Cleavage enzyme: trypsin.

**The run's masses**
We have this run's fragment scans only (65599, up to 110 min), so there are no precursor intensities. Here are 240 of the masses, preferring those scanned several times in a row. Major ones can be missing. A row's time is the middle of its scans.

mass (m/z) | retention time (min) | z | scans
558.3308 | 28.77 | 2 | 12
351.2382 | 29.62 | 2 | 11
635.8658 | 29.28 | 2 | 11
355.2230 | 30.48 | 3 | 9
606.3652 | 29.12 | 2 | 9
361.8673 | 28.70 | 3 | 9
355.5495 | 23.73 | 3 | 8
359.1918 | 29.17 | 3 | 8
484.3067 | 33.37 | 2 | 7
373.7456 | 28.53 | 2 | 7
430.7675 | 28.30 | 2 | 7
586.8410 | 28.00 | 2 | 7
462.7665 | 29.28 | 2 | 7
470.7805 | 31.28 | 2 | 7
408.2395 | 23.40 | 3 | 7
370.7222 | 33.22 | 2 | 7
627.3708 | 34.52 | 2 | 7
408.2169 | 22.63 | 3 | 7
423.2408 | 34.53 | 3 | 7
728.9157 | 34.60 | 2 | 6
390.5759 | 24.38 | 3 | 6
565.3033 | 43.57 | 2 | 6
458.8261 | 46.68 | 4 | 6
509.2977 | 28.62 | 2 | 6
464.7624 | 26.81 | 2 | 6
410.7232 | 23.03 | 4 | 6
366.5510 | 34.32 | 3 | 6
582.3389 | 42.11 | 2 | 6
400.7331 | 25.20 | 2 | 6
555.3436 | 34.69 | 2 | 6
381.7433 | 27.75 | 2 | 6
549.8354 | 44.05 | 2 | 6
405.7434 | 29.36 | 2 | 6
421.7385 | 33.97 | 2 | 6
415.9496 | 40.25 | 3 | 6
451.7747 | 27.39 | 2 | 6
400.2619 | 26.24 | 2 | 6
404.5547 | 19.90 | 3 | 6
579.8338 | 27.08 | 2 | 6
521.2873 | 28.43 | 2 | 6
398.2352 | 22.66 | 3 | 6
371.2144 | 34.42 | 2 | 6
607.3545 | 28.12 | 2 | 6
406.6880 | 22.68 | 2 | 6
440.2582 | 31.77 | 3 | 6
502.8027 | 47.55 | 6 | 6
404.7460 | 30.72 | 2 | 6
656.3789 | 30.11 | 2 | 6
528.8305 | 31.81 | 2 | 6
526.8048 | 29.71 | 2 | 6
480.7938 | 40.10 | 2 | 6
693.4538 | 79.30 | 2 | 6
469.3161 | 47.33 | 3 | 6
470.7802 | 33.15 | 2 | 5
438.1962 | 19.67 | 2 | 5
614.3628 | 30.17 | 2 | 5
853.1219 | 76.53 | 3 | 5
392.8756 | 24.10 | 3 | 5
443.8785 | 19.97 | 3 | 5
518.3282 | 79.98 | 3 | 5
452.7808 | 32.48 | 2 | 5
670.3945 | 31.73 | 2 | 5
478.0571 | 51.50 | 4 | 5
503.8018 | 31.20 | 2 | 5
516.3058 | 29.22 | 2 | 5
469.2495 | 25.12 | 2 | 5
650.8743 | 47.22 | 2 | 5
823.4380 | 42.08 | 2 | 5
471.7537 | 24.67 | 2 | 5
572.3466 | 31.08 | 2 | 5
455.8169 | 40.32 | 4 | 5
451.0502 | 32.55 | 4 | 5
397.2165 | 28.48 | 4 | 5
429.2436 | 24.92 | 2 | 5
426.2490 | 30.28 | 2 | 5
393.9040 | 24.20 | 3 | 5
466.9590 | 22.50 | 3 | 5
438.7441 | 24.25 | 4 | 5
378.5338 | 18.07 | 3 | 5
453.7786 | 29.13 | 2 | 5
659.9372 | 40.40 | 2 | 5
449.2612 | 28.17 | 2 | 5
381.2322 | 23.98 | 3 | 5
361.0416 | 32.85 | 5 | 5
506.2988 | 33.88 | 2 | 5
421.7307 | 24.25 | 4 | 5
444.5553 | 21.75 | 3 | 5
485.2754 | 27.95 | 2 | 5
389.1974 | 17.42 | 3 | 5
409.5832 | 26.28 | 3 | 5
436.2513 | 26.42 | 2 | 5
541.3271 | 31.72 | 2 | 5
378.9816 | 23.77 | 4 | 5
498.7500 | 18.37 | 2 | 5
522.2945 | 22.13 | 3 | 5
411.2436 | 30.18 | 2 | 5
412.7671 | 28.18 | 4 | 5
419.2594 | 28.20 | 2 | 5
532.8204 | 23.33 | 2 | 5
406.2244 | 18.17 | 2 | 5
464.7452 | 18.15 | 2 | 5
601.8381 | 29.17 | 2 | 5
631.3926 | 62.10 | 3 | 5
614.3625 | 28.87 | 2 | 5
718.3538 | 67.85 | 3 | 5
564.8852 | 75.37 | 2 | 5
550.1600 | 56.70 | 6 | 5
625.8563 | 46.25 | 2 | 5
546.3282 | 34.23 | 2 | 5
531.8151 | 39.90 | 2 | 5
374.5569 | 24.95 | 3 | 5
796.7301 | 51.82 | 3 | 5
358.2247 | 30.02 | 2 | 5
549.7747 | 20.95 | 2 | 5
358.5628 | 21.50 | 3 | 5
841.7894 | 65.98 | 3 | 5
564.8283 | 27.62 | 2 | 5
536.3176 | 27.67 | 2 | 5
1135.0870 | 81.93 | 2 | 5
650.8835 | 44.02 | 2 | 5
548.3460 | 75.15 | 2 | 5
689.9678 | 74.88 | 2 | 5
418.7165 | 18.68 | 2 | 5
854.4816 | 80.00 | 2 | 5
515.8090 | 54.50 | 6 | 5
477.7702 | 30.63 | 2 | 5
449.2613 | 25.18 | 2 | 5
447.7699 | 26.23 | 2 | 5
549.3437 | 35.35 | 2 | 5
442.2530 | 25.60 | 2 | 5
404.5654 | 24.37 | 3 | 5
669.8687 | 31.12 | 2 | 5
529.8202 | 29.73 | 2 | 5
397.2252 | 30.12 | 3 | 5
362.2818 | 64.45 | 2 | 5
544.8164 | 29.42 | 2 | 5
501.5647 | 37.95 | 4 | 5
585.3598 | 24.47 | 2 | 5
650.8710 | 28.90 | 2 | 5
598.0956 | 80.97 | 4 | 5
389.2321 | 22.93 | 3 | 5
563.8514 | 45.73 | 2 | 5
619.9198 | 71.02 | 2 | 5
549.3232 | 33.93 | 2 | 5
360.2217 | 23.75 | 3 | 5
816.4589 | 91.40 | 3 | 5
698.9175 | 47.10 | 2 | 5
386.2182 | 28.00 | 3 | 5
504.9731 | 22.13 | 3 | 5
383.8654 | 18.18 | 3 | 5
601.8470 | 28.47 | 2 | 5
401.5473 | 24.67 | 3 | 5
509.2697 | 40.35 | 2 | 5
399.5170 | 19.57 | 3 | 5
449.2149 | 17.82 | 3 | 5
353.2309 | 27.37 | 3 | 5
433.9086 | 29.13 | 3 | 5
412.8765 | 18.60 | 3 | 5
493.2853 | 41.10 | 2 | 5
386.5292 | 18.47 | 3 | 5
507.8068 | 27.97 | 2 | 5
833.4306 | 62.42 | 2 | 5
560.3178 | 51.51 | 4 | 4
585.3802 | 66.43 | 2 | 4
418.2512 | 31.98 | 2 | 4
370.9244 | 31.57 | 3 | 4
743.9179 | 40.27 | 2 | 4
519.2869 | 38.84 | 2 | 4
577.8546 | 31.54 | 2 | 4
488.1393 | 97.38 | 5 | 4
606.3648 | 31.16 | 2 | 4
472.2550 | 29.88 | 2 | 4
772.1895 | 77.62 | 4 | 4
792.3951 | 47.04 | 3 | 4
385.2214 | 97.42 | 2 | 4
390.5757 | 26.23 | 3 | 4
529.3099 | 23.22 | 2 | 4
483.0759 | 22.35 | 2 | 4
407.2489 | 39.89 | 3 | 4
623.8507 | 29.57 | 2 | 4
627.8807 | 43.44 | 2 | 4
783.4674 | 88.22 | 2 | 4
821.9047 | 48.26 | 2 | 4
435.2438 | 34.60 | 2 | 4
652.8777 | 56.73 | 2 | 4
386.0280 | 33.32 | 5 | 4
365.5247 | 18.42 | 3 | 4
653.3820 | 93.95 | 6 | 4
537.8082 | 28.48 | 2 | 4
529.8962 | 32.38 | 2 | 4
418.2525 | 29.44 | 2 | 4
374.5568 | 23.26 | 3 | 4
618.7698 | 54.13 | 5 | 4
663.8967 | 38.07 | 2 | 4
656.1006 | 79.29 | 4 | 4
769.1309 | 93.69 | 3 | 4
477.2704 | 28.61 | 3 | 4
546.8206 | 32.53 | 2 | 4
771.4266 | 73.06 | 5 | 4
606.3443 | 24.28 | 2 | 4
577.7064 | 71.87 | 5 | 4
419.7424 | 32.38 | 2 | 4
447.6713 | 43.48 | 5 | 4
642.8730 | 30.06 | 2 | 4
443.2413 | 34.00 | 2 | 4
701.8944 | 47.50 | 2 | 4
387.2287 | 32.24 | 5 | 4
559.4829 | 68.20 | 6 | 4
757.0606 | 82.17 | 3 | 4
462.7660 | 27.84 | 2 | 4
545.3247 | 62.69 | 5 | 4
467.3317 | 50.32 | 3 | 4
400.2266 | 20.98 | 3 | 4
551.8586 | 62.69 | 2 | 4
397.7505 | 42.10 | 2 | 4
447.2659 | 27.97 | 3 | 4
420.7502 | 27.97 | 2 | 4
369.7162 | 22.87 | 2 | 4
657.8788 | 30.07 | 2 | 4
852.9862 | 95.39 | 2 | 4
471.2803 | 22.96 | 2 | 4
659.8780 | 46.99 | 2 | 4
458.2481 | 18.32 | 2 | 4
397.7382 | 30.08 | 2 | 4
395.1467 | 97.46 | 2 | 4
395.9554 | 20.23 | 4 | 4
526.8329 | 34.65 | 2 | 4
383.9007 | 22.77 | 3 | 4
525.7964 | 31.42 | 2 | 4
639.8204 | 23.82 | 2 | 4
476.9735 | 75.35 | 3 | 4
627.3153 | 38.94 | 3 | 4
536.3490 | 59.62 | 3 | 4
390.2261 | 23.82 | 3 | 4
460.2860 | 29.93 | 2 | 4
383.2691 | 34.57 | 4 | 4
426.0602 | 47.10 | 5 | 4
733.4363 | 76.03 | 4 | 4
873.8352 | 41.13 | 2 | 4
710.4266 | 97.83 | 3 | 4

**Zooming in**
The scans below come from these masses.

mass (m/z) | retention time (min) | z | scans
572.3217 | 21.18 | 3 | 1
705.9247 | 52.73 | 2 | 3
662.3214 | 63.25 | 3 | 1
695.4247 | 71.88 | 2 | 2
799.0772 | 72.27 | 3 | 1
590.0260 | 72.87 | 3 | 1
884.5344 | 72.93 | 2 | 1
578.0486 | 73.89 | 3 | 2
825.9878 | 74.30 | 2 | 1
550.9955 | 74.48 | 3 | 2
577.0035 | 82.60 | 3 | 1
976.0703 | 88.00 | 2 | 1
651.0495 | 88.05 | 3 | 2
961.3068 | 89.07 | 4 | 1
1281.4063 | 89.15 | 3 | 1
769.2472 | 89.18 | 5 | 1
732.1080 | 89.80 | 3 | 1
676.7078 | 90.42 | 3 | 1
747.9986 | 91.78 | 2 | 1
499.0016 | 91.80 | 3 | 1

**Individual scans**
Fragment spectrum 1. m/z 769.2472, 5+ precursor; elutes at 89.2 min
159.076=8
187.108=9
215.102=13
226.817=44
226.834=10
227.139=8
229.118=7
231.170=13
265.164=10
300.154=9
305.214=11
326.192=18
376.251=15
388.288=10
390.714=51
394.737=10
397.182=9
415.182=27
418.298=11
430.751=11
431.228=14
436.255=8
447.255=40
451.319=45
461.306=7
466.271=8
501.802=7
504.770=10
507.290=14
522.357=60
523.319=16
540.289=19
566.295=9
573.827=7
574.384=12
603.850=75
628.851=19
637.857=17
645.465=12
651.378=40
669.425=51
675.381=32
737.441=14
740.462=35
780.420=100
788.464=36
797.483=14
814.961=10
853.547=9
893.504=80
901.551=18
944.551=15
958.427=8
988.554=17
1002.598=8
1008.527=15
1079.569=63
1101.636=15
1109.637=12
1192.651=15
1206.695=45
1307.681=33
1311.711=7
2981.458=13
Peak labels: 451.319 y1, 522.357 y2, 669.425 y3, 740.462 y4, 853.547 y5, 436.255 b1, 507.290 b2, 675.381 b4, 788.464 b5, 901.551 b6, 1002.598 b7, 397.182 int PNNA, 645.465 int VIK(tmtpro), 305.214 cleaved tag
Likeliest peptide: (tmtpro)-MAPALLTGNTIVIK(tmtpro)PSEFTPNNAIAFAK(tmtpro)
How sure: fairly confident

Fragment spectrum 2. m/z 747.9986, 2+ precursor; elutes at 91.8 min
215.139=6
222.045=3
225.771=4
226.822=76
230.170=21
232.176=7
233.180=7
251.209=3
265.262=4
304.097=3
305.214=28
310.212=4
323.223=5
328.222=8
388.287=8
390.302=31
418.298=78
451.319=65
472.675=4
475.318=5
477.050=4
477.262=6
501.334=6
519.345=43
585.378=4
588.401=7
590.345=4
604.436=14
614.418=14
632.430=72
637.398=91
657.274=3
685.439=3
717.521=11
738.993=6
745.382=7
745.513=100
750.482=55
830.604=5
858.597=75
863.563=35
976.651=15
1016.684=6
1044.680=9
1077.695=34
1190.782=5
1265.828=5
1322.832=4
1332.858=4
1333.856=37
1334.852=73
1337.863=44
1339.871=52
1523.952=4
Peak labels: 451.319 y1, 637.398 y2, 750.482 y3, 863.563 y4, 976.651 y5, 1077.695 y6, 418.298 b1, 519.345 b2, 632.430 b3, 745.513 b4, 858.597 b5, 1044.680 b6, 501.334 b2-H2O, 614.418 b3-H2O, 390.302 a1, 604.436 a3, 717.521 a4, 830.604 a5, 1016.684 a6, 738.993 parent-H2O²⁺, 215.139 int TL, 310.212 int TLL-H2O, 328.222 int TLL, 305.214 cleaved tag
Likeliest peptide: (tmtpro)-ITLLLWK(tmtpro)
How sure: confident

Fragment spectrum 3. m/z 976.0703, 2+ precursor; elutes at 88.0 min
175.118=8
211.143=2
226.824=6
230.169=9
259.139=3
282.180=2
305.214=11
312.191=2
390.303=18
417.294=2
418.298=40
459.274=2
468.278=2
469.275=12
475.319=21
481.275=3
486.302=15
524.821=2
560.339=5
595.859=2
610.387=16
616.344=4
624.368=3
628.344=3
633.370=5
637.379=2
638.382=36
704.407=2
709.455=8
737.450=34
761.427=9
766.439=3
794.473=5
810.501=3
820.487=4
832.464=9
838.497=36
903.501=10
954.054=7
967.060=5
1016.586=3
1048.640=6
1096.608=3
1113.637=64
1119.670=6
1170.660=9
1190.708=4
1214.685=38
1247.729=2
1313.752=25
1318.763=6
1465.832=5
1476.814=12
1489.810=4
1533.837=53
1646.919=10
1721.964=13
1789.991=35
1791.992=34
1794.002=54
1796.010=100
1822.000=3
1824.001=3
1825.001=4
Peak labels: 175.118 y1, 486.302 y4, 633.370 y5, 704.407 y6, 761.427 y7, 832.464 y8, 903.501 y9, 1016.586 y10, 1113.637 y11, 1214.685 y12, 1313.752 y13, 1476.814 y14, 1533.837 y15, 418.298 b1, 475.319 b2, 638.382 b3, 737.450 b4, 838.497 b5, 1048.640 b7, 1119.670 b8, 1190.708 b9, 1247.729 b10, 1318.763 b11, 1465.832 b12, 259.139 y2-NH3, 469.275 y4-NH3, 616.344 y5-NH3, 1096.608 y11-NH3, 820.487 b5-H2O, 390.303 a1, 610.387 a3, 709.455 a4, 810.501 a5, 967.060 parent-H2O²⁺, 211.143 int PL, 282.180 int PLA, 312.191 int TPL, 481.275 int PLAAGA, 305.214 cleaved tag
Likeliest peptide: (tmtpro)-LGYVTPLAAGAFPLTR
How sure: confident

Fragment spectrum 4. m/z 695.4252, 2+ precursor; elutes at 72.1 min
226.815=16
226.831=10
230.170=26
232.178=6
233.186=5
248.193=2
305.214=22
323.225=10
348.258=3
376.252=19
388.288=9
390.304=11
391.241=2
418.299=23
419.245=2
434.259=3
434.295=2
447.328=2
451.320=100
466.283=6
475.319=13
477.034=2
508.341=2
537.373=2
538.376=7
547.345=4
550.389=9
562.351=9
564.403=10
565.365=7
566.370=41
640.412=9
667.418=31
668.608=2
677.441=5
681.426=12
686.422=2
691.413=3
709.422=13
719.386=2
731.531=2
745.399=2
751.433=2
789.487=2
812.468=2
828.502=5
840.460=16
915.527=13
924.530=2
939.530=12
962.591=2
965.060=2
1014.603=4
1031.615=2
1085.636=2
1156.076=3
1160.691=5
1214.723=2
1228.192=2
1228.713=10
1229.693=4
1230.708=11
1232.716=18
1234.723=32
Peak labels: 451.320 y1, 550.389 y2, 681.426 y3, 828.502 y4, 915.527 y5, 1014.603 y6, 376.252 b1, 475.319 b2, 562.351 b3, 709.422 b4, 840.460 b5, 939.530 b6, 434.295 y1-NH3, 691.413 b4-H2O, 348.258 a1, 447.328 a2, 812.468 a5, 686.422 parent-H2O²⁺, 305.214 cleaved tag
Likeliest peptide: (tmtpro)-AVSFMVK(tmtpro)
How sure: confident

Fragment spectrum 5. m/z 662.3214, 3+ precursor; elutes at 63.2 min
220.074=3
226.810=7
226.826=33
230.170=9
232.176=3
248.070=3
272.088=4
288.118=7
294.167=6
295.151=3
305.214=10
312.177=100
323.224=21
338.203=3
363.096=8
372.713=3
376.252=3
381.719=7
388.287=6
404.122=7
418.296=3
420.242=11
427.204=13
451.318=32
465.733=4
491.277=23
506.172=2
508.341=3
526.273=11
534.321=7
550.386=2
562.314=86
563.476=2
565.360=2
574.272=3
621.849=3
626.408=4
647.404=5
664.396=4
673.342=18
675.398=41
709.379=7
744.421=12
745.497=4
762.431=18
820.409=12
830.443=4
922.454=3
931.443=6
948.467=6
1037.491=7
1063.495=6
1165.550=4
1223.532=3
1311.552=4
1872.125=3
Peak labels: -
Likeliest peptide: unassigned

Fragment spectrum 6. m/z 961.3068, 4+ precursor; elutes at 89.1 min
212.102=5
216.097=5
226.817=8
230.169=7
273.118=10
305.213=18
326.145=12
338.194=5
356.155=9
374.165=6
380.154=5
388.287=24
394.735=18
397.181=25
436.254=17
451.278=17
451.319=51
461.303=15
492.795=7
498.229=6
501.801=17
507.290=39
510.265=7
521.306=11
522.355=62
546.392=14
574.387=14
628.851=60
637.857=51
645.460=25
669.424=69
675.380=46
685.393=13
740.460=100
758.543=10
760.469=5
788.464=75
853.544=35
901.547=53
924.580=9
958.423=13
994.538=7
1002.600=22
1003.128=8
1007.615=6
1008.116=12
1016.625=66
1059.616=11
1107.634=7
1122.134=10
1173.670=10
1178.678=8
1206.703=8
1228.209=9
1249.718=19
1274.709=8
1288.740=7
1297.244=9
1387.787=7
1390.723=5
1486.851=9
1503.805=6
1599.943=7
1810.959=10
Same neutral mass as scan 1, at another charge and at about the same time. The peaks in common include that scan's b5, b6, b7, y1, y2, y3, y4 and y5.
Peak labels: 451.319 y1, 522.355 y2, 669.424 y3, 740.460 y4, 853.544 y5, 924.580 y6, 1249.718 y9, 1810.959 y14, 1122.134 y15²⁺, 1178.678 y16²⁺, 1228.209 y17²⁺, 436.254 b1, 507.290 b2, 675.380 b4, 788.464 b5, 901.547 b6, 1002.600 b7, 1059.616 b8, 1274.709 b10, 1387.787 b11, 1486.851 b12, 1599.943 b13, 1016.625 b14²⁺, 1297.244 b19²⁺, 1007.615 b14-H2O²⁺, 1008.116 b14-NH3²⁺, 1288.740 b19-NH3²⁺, 760.469 a5, 212.102 int PN, 216.097 int NT, 273.118 int TGN, 326.145 int PNN, 374.165 int TGNT, 397.181 int PNNA, 510.265 int PNNAI, 546.392 int IK(tmtpro), 645.460 int VIK(tmtpro), 758.543 int IVIK(tmtpro), 305.213 cleaved tag
Likeliest peptide: (tmtpro)-MAPALLTGNTIVIK(tmtpro)PSEFTPNNAIAFAK(tmtpro)
How sure: confident

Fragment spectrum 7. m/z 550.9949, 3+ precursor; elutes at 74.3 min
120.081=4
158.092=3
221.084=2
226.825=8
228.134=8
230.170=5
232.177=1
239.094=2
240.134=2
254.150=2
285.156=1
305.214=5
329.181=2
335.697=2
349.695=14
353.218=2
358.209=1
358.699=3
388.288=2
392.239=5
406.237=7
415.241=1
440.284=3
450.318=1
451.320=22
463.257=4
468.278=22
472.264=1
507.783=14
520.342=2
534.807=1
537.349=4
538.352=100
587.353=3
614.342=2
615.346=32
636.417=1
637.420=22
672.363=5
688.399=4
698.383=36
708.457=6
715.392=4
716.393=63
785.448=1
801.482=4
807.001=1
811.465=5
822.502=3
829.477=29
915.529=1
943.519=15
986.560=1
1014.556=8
Peak labels: 451.320 y1, 538.352 y2, 637.420 y3, 708.457 y4, 822.502 y5, 468.278 b1, 615.346 b2, 716.393 b3, 829.477 b4, 943.519 b5, 1014.556 b6, 520.342 y2-H2O, 698.383 b3-H2O, 811.465 b4-H2O, 440.284 a1, 587.353 a2, 688.399 a3, 801.482 a4, 915.529 a5, 986.560 a6, 228.134 int LN, 285.156 int NAV, 329.181 int TLN, 120.081 imm(F), 305.214 cleaved tag
Likeliest peptide: (tmtpro)-YFTLNAVSK(tmtpro)
How sure: confident

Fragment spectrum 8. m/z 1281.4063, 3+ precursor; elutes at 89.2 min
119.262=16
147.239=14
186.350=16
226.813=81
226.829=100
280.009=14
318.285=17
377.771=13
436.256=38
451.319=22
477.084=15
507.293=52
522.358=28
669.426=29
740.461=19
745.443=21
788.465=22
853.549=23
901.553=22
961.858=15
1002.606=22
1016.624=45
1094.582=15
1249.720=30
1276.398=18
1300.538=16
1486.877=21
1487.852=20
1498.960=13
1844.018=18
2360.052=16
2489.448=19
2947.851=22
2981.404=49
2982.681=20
The same neutral mass as scan 6, in a different charge state and at about the same time. Recurring here: scan 6's b12, b14²⁺, y1, y2, y3, y4, y5 and y9.
Peak labels: 451.319 y1, 522.358 y2, 669.426 y3, 740.461 y4, 853.549 y5, 1249.720 y9, 436.256 b1, 507.293 b2, 788.465 b5, 901.553 b6, 1002.606 b7, 1486.877 b12, 1016.624 b14²⁺
Likeliest peptide: (tmtpro)-MAPALLTGNTIVIK(tmtpro)PSEFTPNNAIAFAK(tmtpro)
How sure: fairly confident

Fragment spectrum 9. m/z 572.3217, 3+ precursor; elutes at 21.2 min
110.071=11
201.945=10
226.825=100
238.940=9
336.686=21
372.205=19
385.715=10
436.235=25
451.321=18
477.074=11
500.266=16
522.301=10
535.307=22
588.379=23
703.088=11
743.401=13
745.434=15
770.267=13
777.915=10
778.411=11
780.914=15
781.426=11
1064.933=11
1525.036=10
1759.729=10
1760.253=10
Peak labels: 451.321 y1, 588.379 y2, 522.301 y6²⁺, 535.307 b2, 336.686 b3²⁺, 743.401 b4, 372.205 b4²⁺, 436.235 b5²⁺, 500.266 b6²⁺, 110.071 imm(H)
Likeliest peptide: (tmtpro)-TEHAQQQHK(tmtpro)
How sure: confident

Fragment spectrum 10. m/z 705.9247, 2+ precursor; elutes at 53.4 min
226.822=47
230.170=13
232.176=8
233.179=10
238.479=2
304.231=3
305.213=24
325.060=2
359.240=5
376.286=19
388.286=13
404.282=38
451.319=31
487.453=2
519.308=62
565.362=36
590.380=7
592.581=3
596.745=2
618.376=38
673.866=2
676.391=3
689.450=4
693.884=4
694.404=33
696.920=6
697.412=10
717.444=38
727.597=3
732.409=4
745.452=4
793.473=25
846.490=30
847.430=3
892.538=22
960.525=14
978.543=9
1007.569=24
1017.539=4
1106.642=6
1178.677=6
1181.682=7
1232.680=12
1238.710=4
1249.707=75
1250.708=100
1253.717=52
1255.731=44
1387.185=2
Peak labels: 451.319 y1, 565.362 y2, 694.404 y3, 793.473 y4, 892.538 y5, 1007.569 y6, 404.282 b1, 519.308 b2, 618.376 b3, 717.444 b4, 846.490 b5, 960.525 b6, 676.391 y3-H2O, 376.286 a1, 590.380 a3, 689.450 a4, 696.920 parent-H2O²⁺, 697.412 parent-NH3²⁺, 305.213 cleaved tag
Likeliest peptide: (tmtpro)-VDVVENK(tmtpro)
How sure: fairly confident

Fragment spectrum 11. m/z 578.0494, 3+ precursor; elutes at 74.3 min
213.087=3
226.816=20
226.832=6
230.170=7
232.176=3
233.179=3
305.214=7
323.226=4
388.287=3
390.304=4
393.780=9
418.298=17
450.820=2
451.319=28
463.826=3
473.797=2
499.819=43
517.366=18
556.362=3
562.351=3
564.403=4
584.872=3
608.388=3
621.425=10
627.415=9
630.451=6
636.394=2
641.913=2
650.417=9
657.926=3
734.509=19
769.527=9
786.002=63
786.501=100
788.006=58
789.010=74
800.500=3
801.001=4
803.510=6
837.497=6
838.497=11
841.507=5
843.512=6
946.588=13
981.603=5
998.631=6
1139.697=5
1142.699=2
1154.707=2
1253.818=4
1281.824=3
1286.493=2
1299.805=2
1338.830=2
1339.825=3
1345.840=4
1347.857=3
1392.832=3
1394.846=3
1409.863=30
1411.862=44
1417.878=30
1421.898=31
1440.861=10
Peak labels: 451.319 y1, 564.403 y2, 621.425 y3, 734.509 y4, 946.588 y6, 473.797 y6²⁺, 608.388 y8²⁺, 657.926 y9²⁺, 418.298 b1, 517.366 b2, 630.451 b3, 393.780 b4²⁺, 998.631 b6, 499.819 b6²⁺, 556.362 b7²⁺, 584.872 b8²⁺, 1281.824 b9, 769.527 b4-NH3, 981.603 b6-NH3, 390.304 a1, 1253.818 a9, 305.214 cleaved tag
Likeliest peptide: (tmtpro)-IVIRPDLGIK(tmtpro)
How sure: confident

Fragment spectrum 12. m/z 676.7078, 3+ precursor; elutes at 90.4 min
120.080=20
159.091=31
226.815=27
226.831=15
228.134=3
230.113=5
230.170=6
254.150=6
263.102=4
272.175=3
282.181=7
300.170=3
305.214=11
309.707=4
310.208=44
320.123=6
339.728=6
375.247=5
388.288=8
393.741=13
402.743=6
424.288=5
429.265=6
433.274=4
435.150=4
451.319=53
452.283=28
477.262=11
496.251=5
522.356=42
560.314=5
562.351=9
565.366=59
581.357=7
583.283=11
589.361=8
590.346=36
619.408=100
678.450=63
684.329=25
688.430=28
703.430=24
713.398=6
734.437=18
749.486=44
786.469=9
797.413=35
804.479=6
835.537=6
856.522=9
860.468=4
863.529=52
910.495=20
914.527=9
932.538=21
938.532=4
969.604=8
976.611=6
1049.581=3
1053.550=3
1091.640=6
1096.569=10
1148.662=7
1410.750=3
Peak labels: 496.251 y4, 583.283 y5, 684.329 y6, 797.413 y7, 910.495 y8, 1096.569 y9, 477.262 b2, 590.346 b3, 703.430 b4, 804.479 b5, 932.538 b6, 786.469 b5-H2O, 914.527 b6-H2O, 562.351 a3, 159.091 imm(W), 305.214 cleaved tag
Likeliest peptide: (tmtpro)-DGILTQWLLTSYSAR
How sure: confident
Probable co-eluting peptide: (tmtpro)-QVGVPALVVFM(ox)NK(tmtpro), 3+, precursor 676.07. Ions: 451.319 y1, 565.366 y2, 589.361 b3, 688.430 b4, 856.522 b6, 969.604 b7

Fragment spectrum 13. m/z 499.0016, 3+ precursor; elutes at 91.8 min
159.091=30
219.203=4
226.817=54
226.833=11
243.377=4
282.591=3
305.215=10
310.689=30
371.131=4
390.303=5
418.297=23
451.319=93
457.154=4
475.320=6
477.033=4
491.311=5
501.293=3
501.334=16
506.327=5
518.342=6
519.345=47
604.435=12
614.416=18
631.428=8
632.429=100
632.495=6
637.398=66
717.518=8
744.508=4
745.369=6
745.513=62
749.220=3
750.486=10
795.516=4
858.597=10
Same neutral mass as scan 2, at another charge and at about the same time. Recurring here: that scan's b1, b2, b3, b4, b5, y1, y2 and y3.
Peak labels: 451.319 y1, 637.398 y2, 750.486 y3, 418.297 b1, 519.345 b2, 632.429 b3, 745.513 b4, 858.597 b5, 310.689 y2-NH3²⁺, 501.334 b2-H2O, 614.416 b3-H2O, 390.303 a1, 604.435 a3, 717.518 a4, 159.091 imm(W), 305.215 cleaved tag
Likeliest peptide: (tmtpro)-ITLLLWK(tmtpro)
How sure: confident

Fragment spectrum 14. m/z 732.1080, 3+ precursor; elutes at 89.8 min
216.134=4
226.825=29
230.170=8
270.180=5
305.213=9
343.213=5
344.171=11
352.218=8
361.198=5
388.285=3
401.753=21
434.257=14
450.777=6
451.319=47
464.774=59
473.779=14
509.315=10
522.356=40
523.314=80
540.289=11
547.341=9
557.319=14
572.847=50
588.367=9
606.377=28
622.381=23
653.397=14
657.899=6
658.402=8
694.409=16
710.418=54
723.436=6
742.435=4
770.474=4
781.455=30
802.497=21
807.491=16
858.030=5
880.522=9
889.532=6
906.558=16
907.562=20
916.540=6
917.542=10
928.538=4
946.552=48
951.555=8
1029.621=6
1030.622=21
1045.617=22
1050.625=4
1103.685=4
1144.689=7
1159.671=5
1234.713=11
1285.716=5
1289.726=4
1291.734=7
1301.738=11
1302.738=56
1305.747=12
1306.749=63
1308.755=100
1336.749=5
Peak labels: 451.319 y1, 522.356 y2, 653.397 y3, 710.418 y4, 781.455 y5, 880.522 y6, 951.555 y7, 1050.625 y8, 606.377 b3, 802.497 b5, 889.532 b6, 946.552 b7, 1045.617 b8, 1144.689 b9, 588.367 b3-H2O, 928.538 b7-H2O, 270.180 int VVA, 305.213 cleaved tag
Likeliest peptide: (tmtpro)-TLSPVSGVVVAVAGMAK(tmtpro)
How sure: tentative
Other contenders: (tmtpro)-TISPVSGVVVAVAGMAK(tmtpro) [tentative]
Probable co-eluting peptide: (tmtpro)-ELFIVPVWR, 2+, precursor 731.94. Ions: 361.198 y2, 547.341 b2, 557.319 y4, 694.409 b3, 807.491 b4, 906.558 b5, 916.540 y7, 1029.621 y8

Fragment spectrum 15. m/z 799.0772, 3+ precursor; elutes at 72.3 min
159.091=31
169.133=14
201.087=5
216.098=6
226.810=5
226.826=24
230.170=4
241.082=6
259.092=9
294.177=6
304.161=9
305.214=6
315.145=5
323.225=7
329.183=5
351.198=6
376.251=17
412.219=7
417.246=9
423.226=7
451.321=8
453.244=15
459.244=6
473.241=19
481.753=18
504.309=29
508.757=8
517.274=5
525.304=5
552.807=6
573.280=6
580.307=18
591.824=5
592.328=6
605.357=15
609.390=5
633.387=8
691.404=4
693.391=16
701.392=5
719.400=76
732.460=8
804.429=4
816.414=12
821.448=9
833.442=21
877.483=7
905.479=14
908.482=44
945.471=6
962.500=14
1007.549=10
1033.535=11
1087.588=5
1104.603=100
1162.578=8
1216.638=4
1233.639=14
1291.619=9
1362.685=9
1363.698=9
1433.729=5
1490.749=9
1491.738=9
Peak labels: 304.161 y2, 417.246 y3, 580.307 y4, 693.391 y5, 821.448 y6, 908.482 y7, 1007.549 y8, 1104.603 y9, 552.807 y9²⁺, 1233.639 y10, 1362.685 y11, 1433.729 y12, 1490.749 y13, 376.251 b1, 504.309 b2, 605.357 b3, 719.400 b4, 905.479 b5, 962.500 b6, 1033.535 b7, 1162.578 b8, 1291.619 b9, 804.429 y6-NH3, 1087.588 y9-NH3, 701.392 b4-H2O, 945.471 b6-NH3, 691.404 a4, 877.483 a5, 201.087 int AE, 216.098 int TN, 241.082 int EE-H2O, 259.092 int EE, 315.145 int WGA, 329.183 int SQL, 412.219 int PVSQ, 525.304 int PVSQL, 159.091 imm(W), 305.214 cleaved tag, 1363.698 y11 M+1
Likeliest peptide: (tmtpro)-AQTNWGAEEPVSQLYIER
How sure: confident

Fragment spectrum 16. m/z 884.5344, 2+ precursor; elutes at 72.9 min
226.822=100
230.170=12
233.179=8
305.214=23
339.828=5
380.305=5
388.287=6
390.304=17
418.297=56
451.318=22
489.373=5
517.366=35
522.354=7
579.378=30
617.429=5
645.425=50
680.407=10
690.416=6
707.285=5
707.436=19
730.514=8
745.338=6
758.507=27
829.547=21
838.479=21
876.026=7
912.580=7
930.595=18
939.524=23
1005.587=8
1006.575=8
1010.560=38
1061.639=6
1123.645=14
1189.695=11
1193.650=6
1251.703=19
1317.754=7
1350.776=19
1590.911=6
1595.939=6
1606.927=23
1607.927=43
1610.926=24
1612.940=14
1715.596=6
Peak labels: 451.318 y1, 522.354 y2, 579.378 y3, 707.436 y4, 838.479 y5, 939.524 y6, 1010.560 y7, 1123.645 y8, 1251.703 y9, 1350.776 y10, 418.297 b1, 517.366 b2, 645.425 b3, 758.507 b4, 829.547 b5, 930.595 b6, 1061.639 b7, 1189.695 b8, 1317.754 b10, 690.416 y4-NH3, 912.580 b6-H2O, 390.304 a1, 489.373 a2, 617.429 a3, 730.514 a4, 876.026 parent-NH3²⁺, 305.214 cleaved tag
Likeliest peptide: (tmtpro)-LVQIATMQGAK(tmtpro)
How sure: confident

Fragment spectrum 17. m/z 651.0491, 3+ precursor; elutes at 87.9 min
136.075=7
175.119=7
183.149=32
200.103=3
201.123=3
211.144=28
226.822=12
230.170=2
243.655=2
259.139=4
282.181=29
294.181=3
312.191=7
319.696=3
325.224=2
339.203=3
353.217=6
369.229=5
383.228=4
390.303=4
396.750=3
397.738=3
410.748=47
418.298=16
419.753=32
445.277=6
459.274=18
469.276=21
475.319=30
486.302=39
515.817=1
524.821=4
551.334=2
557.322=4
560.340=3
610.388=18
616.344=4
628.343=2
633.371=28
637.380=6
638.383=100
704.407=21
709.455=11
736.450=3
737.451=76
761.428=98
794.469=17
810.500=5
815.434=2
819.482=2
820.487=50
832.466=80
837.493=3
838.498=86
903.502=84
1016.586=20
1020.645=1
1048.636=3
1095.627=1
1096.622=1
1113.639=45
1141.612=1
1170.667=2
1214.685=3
Same neutral mass as scan 3, at another charge and at about the same time. Shared peaks include scan 3's y5, y6, y7, y8, y9, y10, y11 and y12.
Peak labels: 175.119 y1, 486.302 y4, 243.655 y4²⁺, 633.371 y5, 704.407 y6, 761.428 y7, 832.466 y8, 903.502 y9, 1016.586 y10, 1113.639 y11, 557.322 y11²⁺, 1214.685 y12, 418.298 b1, 475.319 b2, 638.383 b3, 737.451 b4, 838.498 b5, 1048.636 b7, 259.139 y2-NH3, 469.276 y4-NH3, 616.344 y5-NH3, 815.434 y8-NH3, 1095.627 y11-H2O, 1096.622 y11-NH3, 820.487 b5-H2O, 390.303 a1, 610.388 a3, 709.455 a4, 810.500 a5, 1020.645 a7, 183.149 int PL-CO, 200.103 int AAG, 201.123 int VT, 211.144 int PL, 282.181 int PLA, 294.181 int TPL-H2O, 312.191 int TPL, 353.217 int PLAA, 383.228 int TPLA, 136.075 imm(Y)
Likeliest peptide: (tmtpro)-LGYVTPLAAGAFPLTR
How sure: confident

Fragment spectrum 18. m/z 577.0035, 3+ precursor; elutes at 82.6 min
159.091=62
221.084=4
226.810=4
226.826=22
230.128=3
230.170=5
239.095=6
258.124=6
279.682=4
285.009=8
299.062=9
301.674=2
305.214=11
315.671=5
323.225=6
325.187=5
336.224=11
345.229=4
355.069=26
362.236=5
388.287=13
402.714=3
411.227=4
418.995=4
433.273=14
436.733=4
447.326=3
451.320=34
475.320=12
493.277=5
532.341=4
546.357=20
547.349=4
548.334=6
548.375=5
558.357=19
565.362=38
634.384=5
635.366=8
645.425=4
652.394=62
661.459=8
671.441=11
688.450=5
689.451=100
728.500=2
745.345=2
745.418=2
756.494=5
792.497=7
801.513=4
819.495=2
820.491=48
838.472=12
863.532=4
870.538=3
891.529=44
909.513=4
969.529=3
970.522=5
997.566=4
Peak labels: 451.320 y1, 565.362 y2, 652.394 y3, 838.472 y4, 909.513 y5, 362.236 b1, 475.320 b2, 689.451 b4, 820.491 b5, 891.529 b6, 547.349 y2-H2O, 548.334 y2-NH3, 634.384 y3-H2O, 635.366 y3-NH3, 411.227 y4-NH3²⁺, 558.357 b3-H2O, 671.441 b4-H2O, 447.326 a2, 548.375 a3, 661.459 a4, 792.497 a5, 863.532 a6, 230.128 int AW-CO, 258.124 int AW, 159.091 imm(W), 305.214 cleaved tag
Likeliest peptide: (tmtpro)-GLTLMAWSNK(tmtpro)
How sure: confident

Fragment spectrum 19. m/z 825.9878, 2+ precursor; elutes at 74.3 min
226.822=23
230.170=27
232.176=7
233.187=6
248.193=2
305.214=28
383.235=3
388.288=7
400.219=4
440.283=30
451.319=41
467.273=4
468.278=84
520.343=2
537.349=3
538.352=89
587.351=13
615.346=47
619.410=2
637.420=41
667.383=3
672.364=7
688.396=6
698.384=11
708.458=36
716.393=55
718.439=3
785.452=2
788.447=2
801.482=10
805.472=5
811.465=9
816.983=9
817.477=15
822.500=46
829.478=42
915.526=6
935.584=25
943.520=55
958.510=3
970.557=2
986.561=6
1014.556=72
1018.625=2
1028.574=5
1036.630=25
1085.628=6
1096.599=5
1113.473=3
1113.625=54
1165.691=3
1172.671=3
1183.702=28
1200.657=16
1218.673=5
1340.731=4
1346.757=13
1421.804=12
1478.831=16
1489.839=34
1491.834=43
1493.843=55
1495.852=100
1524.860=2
Same neutral mass as scan 7, in a different charge state and at about the same time. Recurring here: that scan's b4, b5, b6, y1, y2, y3, y4 and y5.
Peak labels: 451.319 y1, 538.352 y2, 637.420 y3, 708.458 y4, 822.500 y5, 935.584 y6, 1036.630 y7, 1183.702 y8, 468.278 b1, 615.346 b2, 716.393 b3, 829.478 b4, 943.520 b5, 1014.556 b6, 1113.625 b7, 1200.657 b8, 520.343 y2-H2O, 619.410 y3-H2O, 805.472 y5-NH3, 1018.625 y7-H2O, 1165.691 y8-H2O, 698.384 b3-H2O, 811.465 b4-H2O, 1096.599 b7-NH3, 440.283 a1, 587.351 a2, 688.396 a3, 801.482 a4, 915.526 a5, 986.561 a6, 1085.628 a7, 1172.671 a8, 816.983 parent-H2O²⁺, 817.477 parent-NH3²⁺, 400.219 int TLNA, 305.214 cleaved tag
Likeliest peptide: (tmtpro)-YFTLNAVSK(tmtpro)
How sure: confident

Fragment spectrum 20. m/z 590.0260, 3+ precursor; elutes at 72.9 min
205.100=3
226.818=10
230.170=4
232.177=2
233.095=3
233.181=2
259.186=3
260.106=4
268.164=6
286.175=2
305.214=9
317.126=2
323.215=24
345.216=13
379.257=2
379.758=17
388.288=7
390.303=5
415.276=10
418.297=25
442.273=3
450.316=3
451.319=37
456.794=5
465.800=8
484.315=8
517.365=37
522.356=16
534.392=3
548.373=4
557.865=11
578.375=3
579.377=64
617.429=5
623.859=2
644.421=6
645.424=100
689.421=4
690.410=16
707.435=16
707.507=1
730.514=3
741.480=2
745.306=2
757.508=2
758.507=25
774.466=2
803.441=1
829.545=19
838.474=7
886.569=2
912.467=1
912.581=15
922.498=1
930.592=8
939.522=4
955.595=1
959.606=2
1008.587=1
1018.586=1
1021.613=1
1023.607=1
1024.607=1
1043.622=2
The same neutral mass as scan 16, in a different charge state and at about the same time. The peaks in common include scan 16's b5, b6, y1, y2, y3, y4, y5 and y6.
Peak labels: 451.319 y1, 522.356 y2, 579.377 y3, 707.435 y4, 838.474 y5, 939.522 y6, 418.297 b1, 517.365 b2, 645.424 b3, 758.507 b4, 829.545 b5, 930.592 b6, 689.421 y4-H2O, 690.410 y4-NH3, 922.498 y6-NH3, 741.480 b4-NH3, 912.581 b6-H2O, 1043.622 b7-H2O, 390.303 a1, 617.429 a3, 730.514 a4, 205.100 int TM-CO, 233.095 int TM, 260.106 int MQ, 268.164 int IAT-H2O, 286.175 int IAT, 317.126 int MQG, 305.214 cleaved tag
Likeliest peptide: (tmtpro)-LVQIATMQGAK(tmtpro)
How sure: confident

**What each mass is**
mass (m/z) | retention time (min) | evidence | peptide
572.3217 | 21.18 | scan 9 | (tmtpro)-TEHAQQQHK(tmtpro)
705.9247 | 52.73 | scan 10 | (tmtpro)-VDVVENK(tmtpro)
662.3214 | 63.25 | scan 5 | unknown
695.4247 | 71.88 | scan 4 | (tmtpro)-AVSFMVK(tmtpro)
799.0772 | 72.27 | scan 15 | (tmtpro)-AQTNWGAEEPVSQLYIER
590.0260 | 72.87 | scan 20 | (tmtpro)-LVQIATMQGAK(tmtpro)
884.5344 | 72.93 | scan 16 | (tmtpro)-LVQIATMQGAK(tmtpro)
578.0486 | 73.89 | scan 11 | (tmtpro)-IVIRPDLGIK(tmtpro)
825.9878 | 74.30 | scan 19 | (tmtpro)-YFTLNAVSK(tmtpro)
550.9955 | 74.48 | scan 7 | (tmtpro)-YFTLNAVSK(tmtpro)
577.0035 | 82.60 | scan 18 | (tmtpro)-GLTLMAWSNK(tmtpro)
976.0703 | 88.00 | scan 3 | (tmtpro)-LGYVTPLAAGAFPLTR
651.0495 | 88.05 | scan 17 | (tmtpro)-LGYVTPLAAGAFPLTR
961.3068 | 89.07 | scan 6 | (tmtpro)-MAPALLTGNTIVIK(tmtpro)PSEFTPNNAIAFAK(tmtpro)
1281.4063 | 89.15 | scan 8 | (tmtpro)-MAPALLTGNTIVIK(tmtpro)PSEFTPNNAIAFAK(tmtpro)
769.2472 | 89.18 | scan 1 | (tmtpro)-MAPALLTGNTIVIK(tmtpro)PSEFTPNNAIAFAK(tmtpro)
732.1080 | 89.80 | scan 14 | (tmtpro)-TLSPVSGVVVAVAGMAK(tmtpro) (I or L uncertain)
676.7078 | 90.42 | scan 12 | (tmtpro)-DGILTQWLLTSYSAR
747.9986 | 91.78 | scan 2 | (tmtpro)-ITLLLWK(tmtpro)
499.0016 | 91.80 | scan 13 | (tmtpro)-ITLLLWK(tmtpro)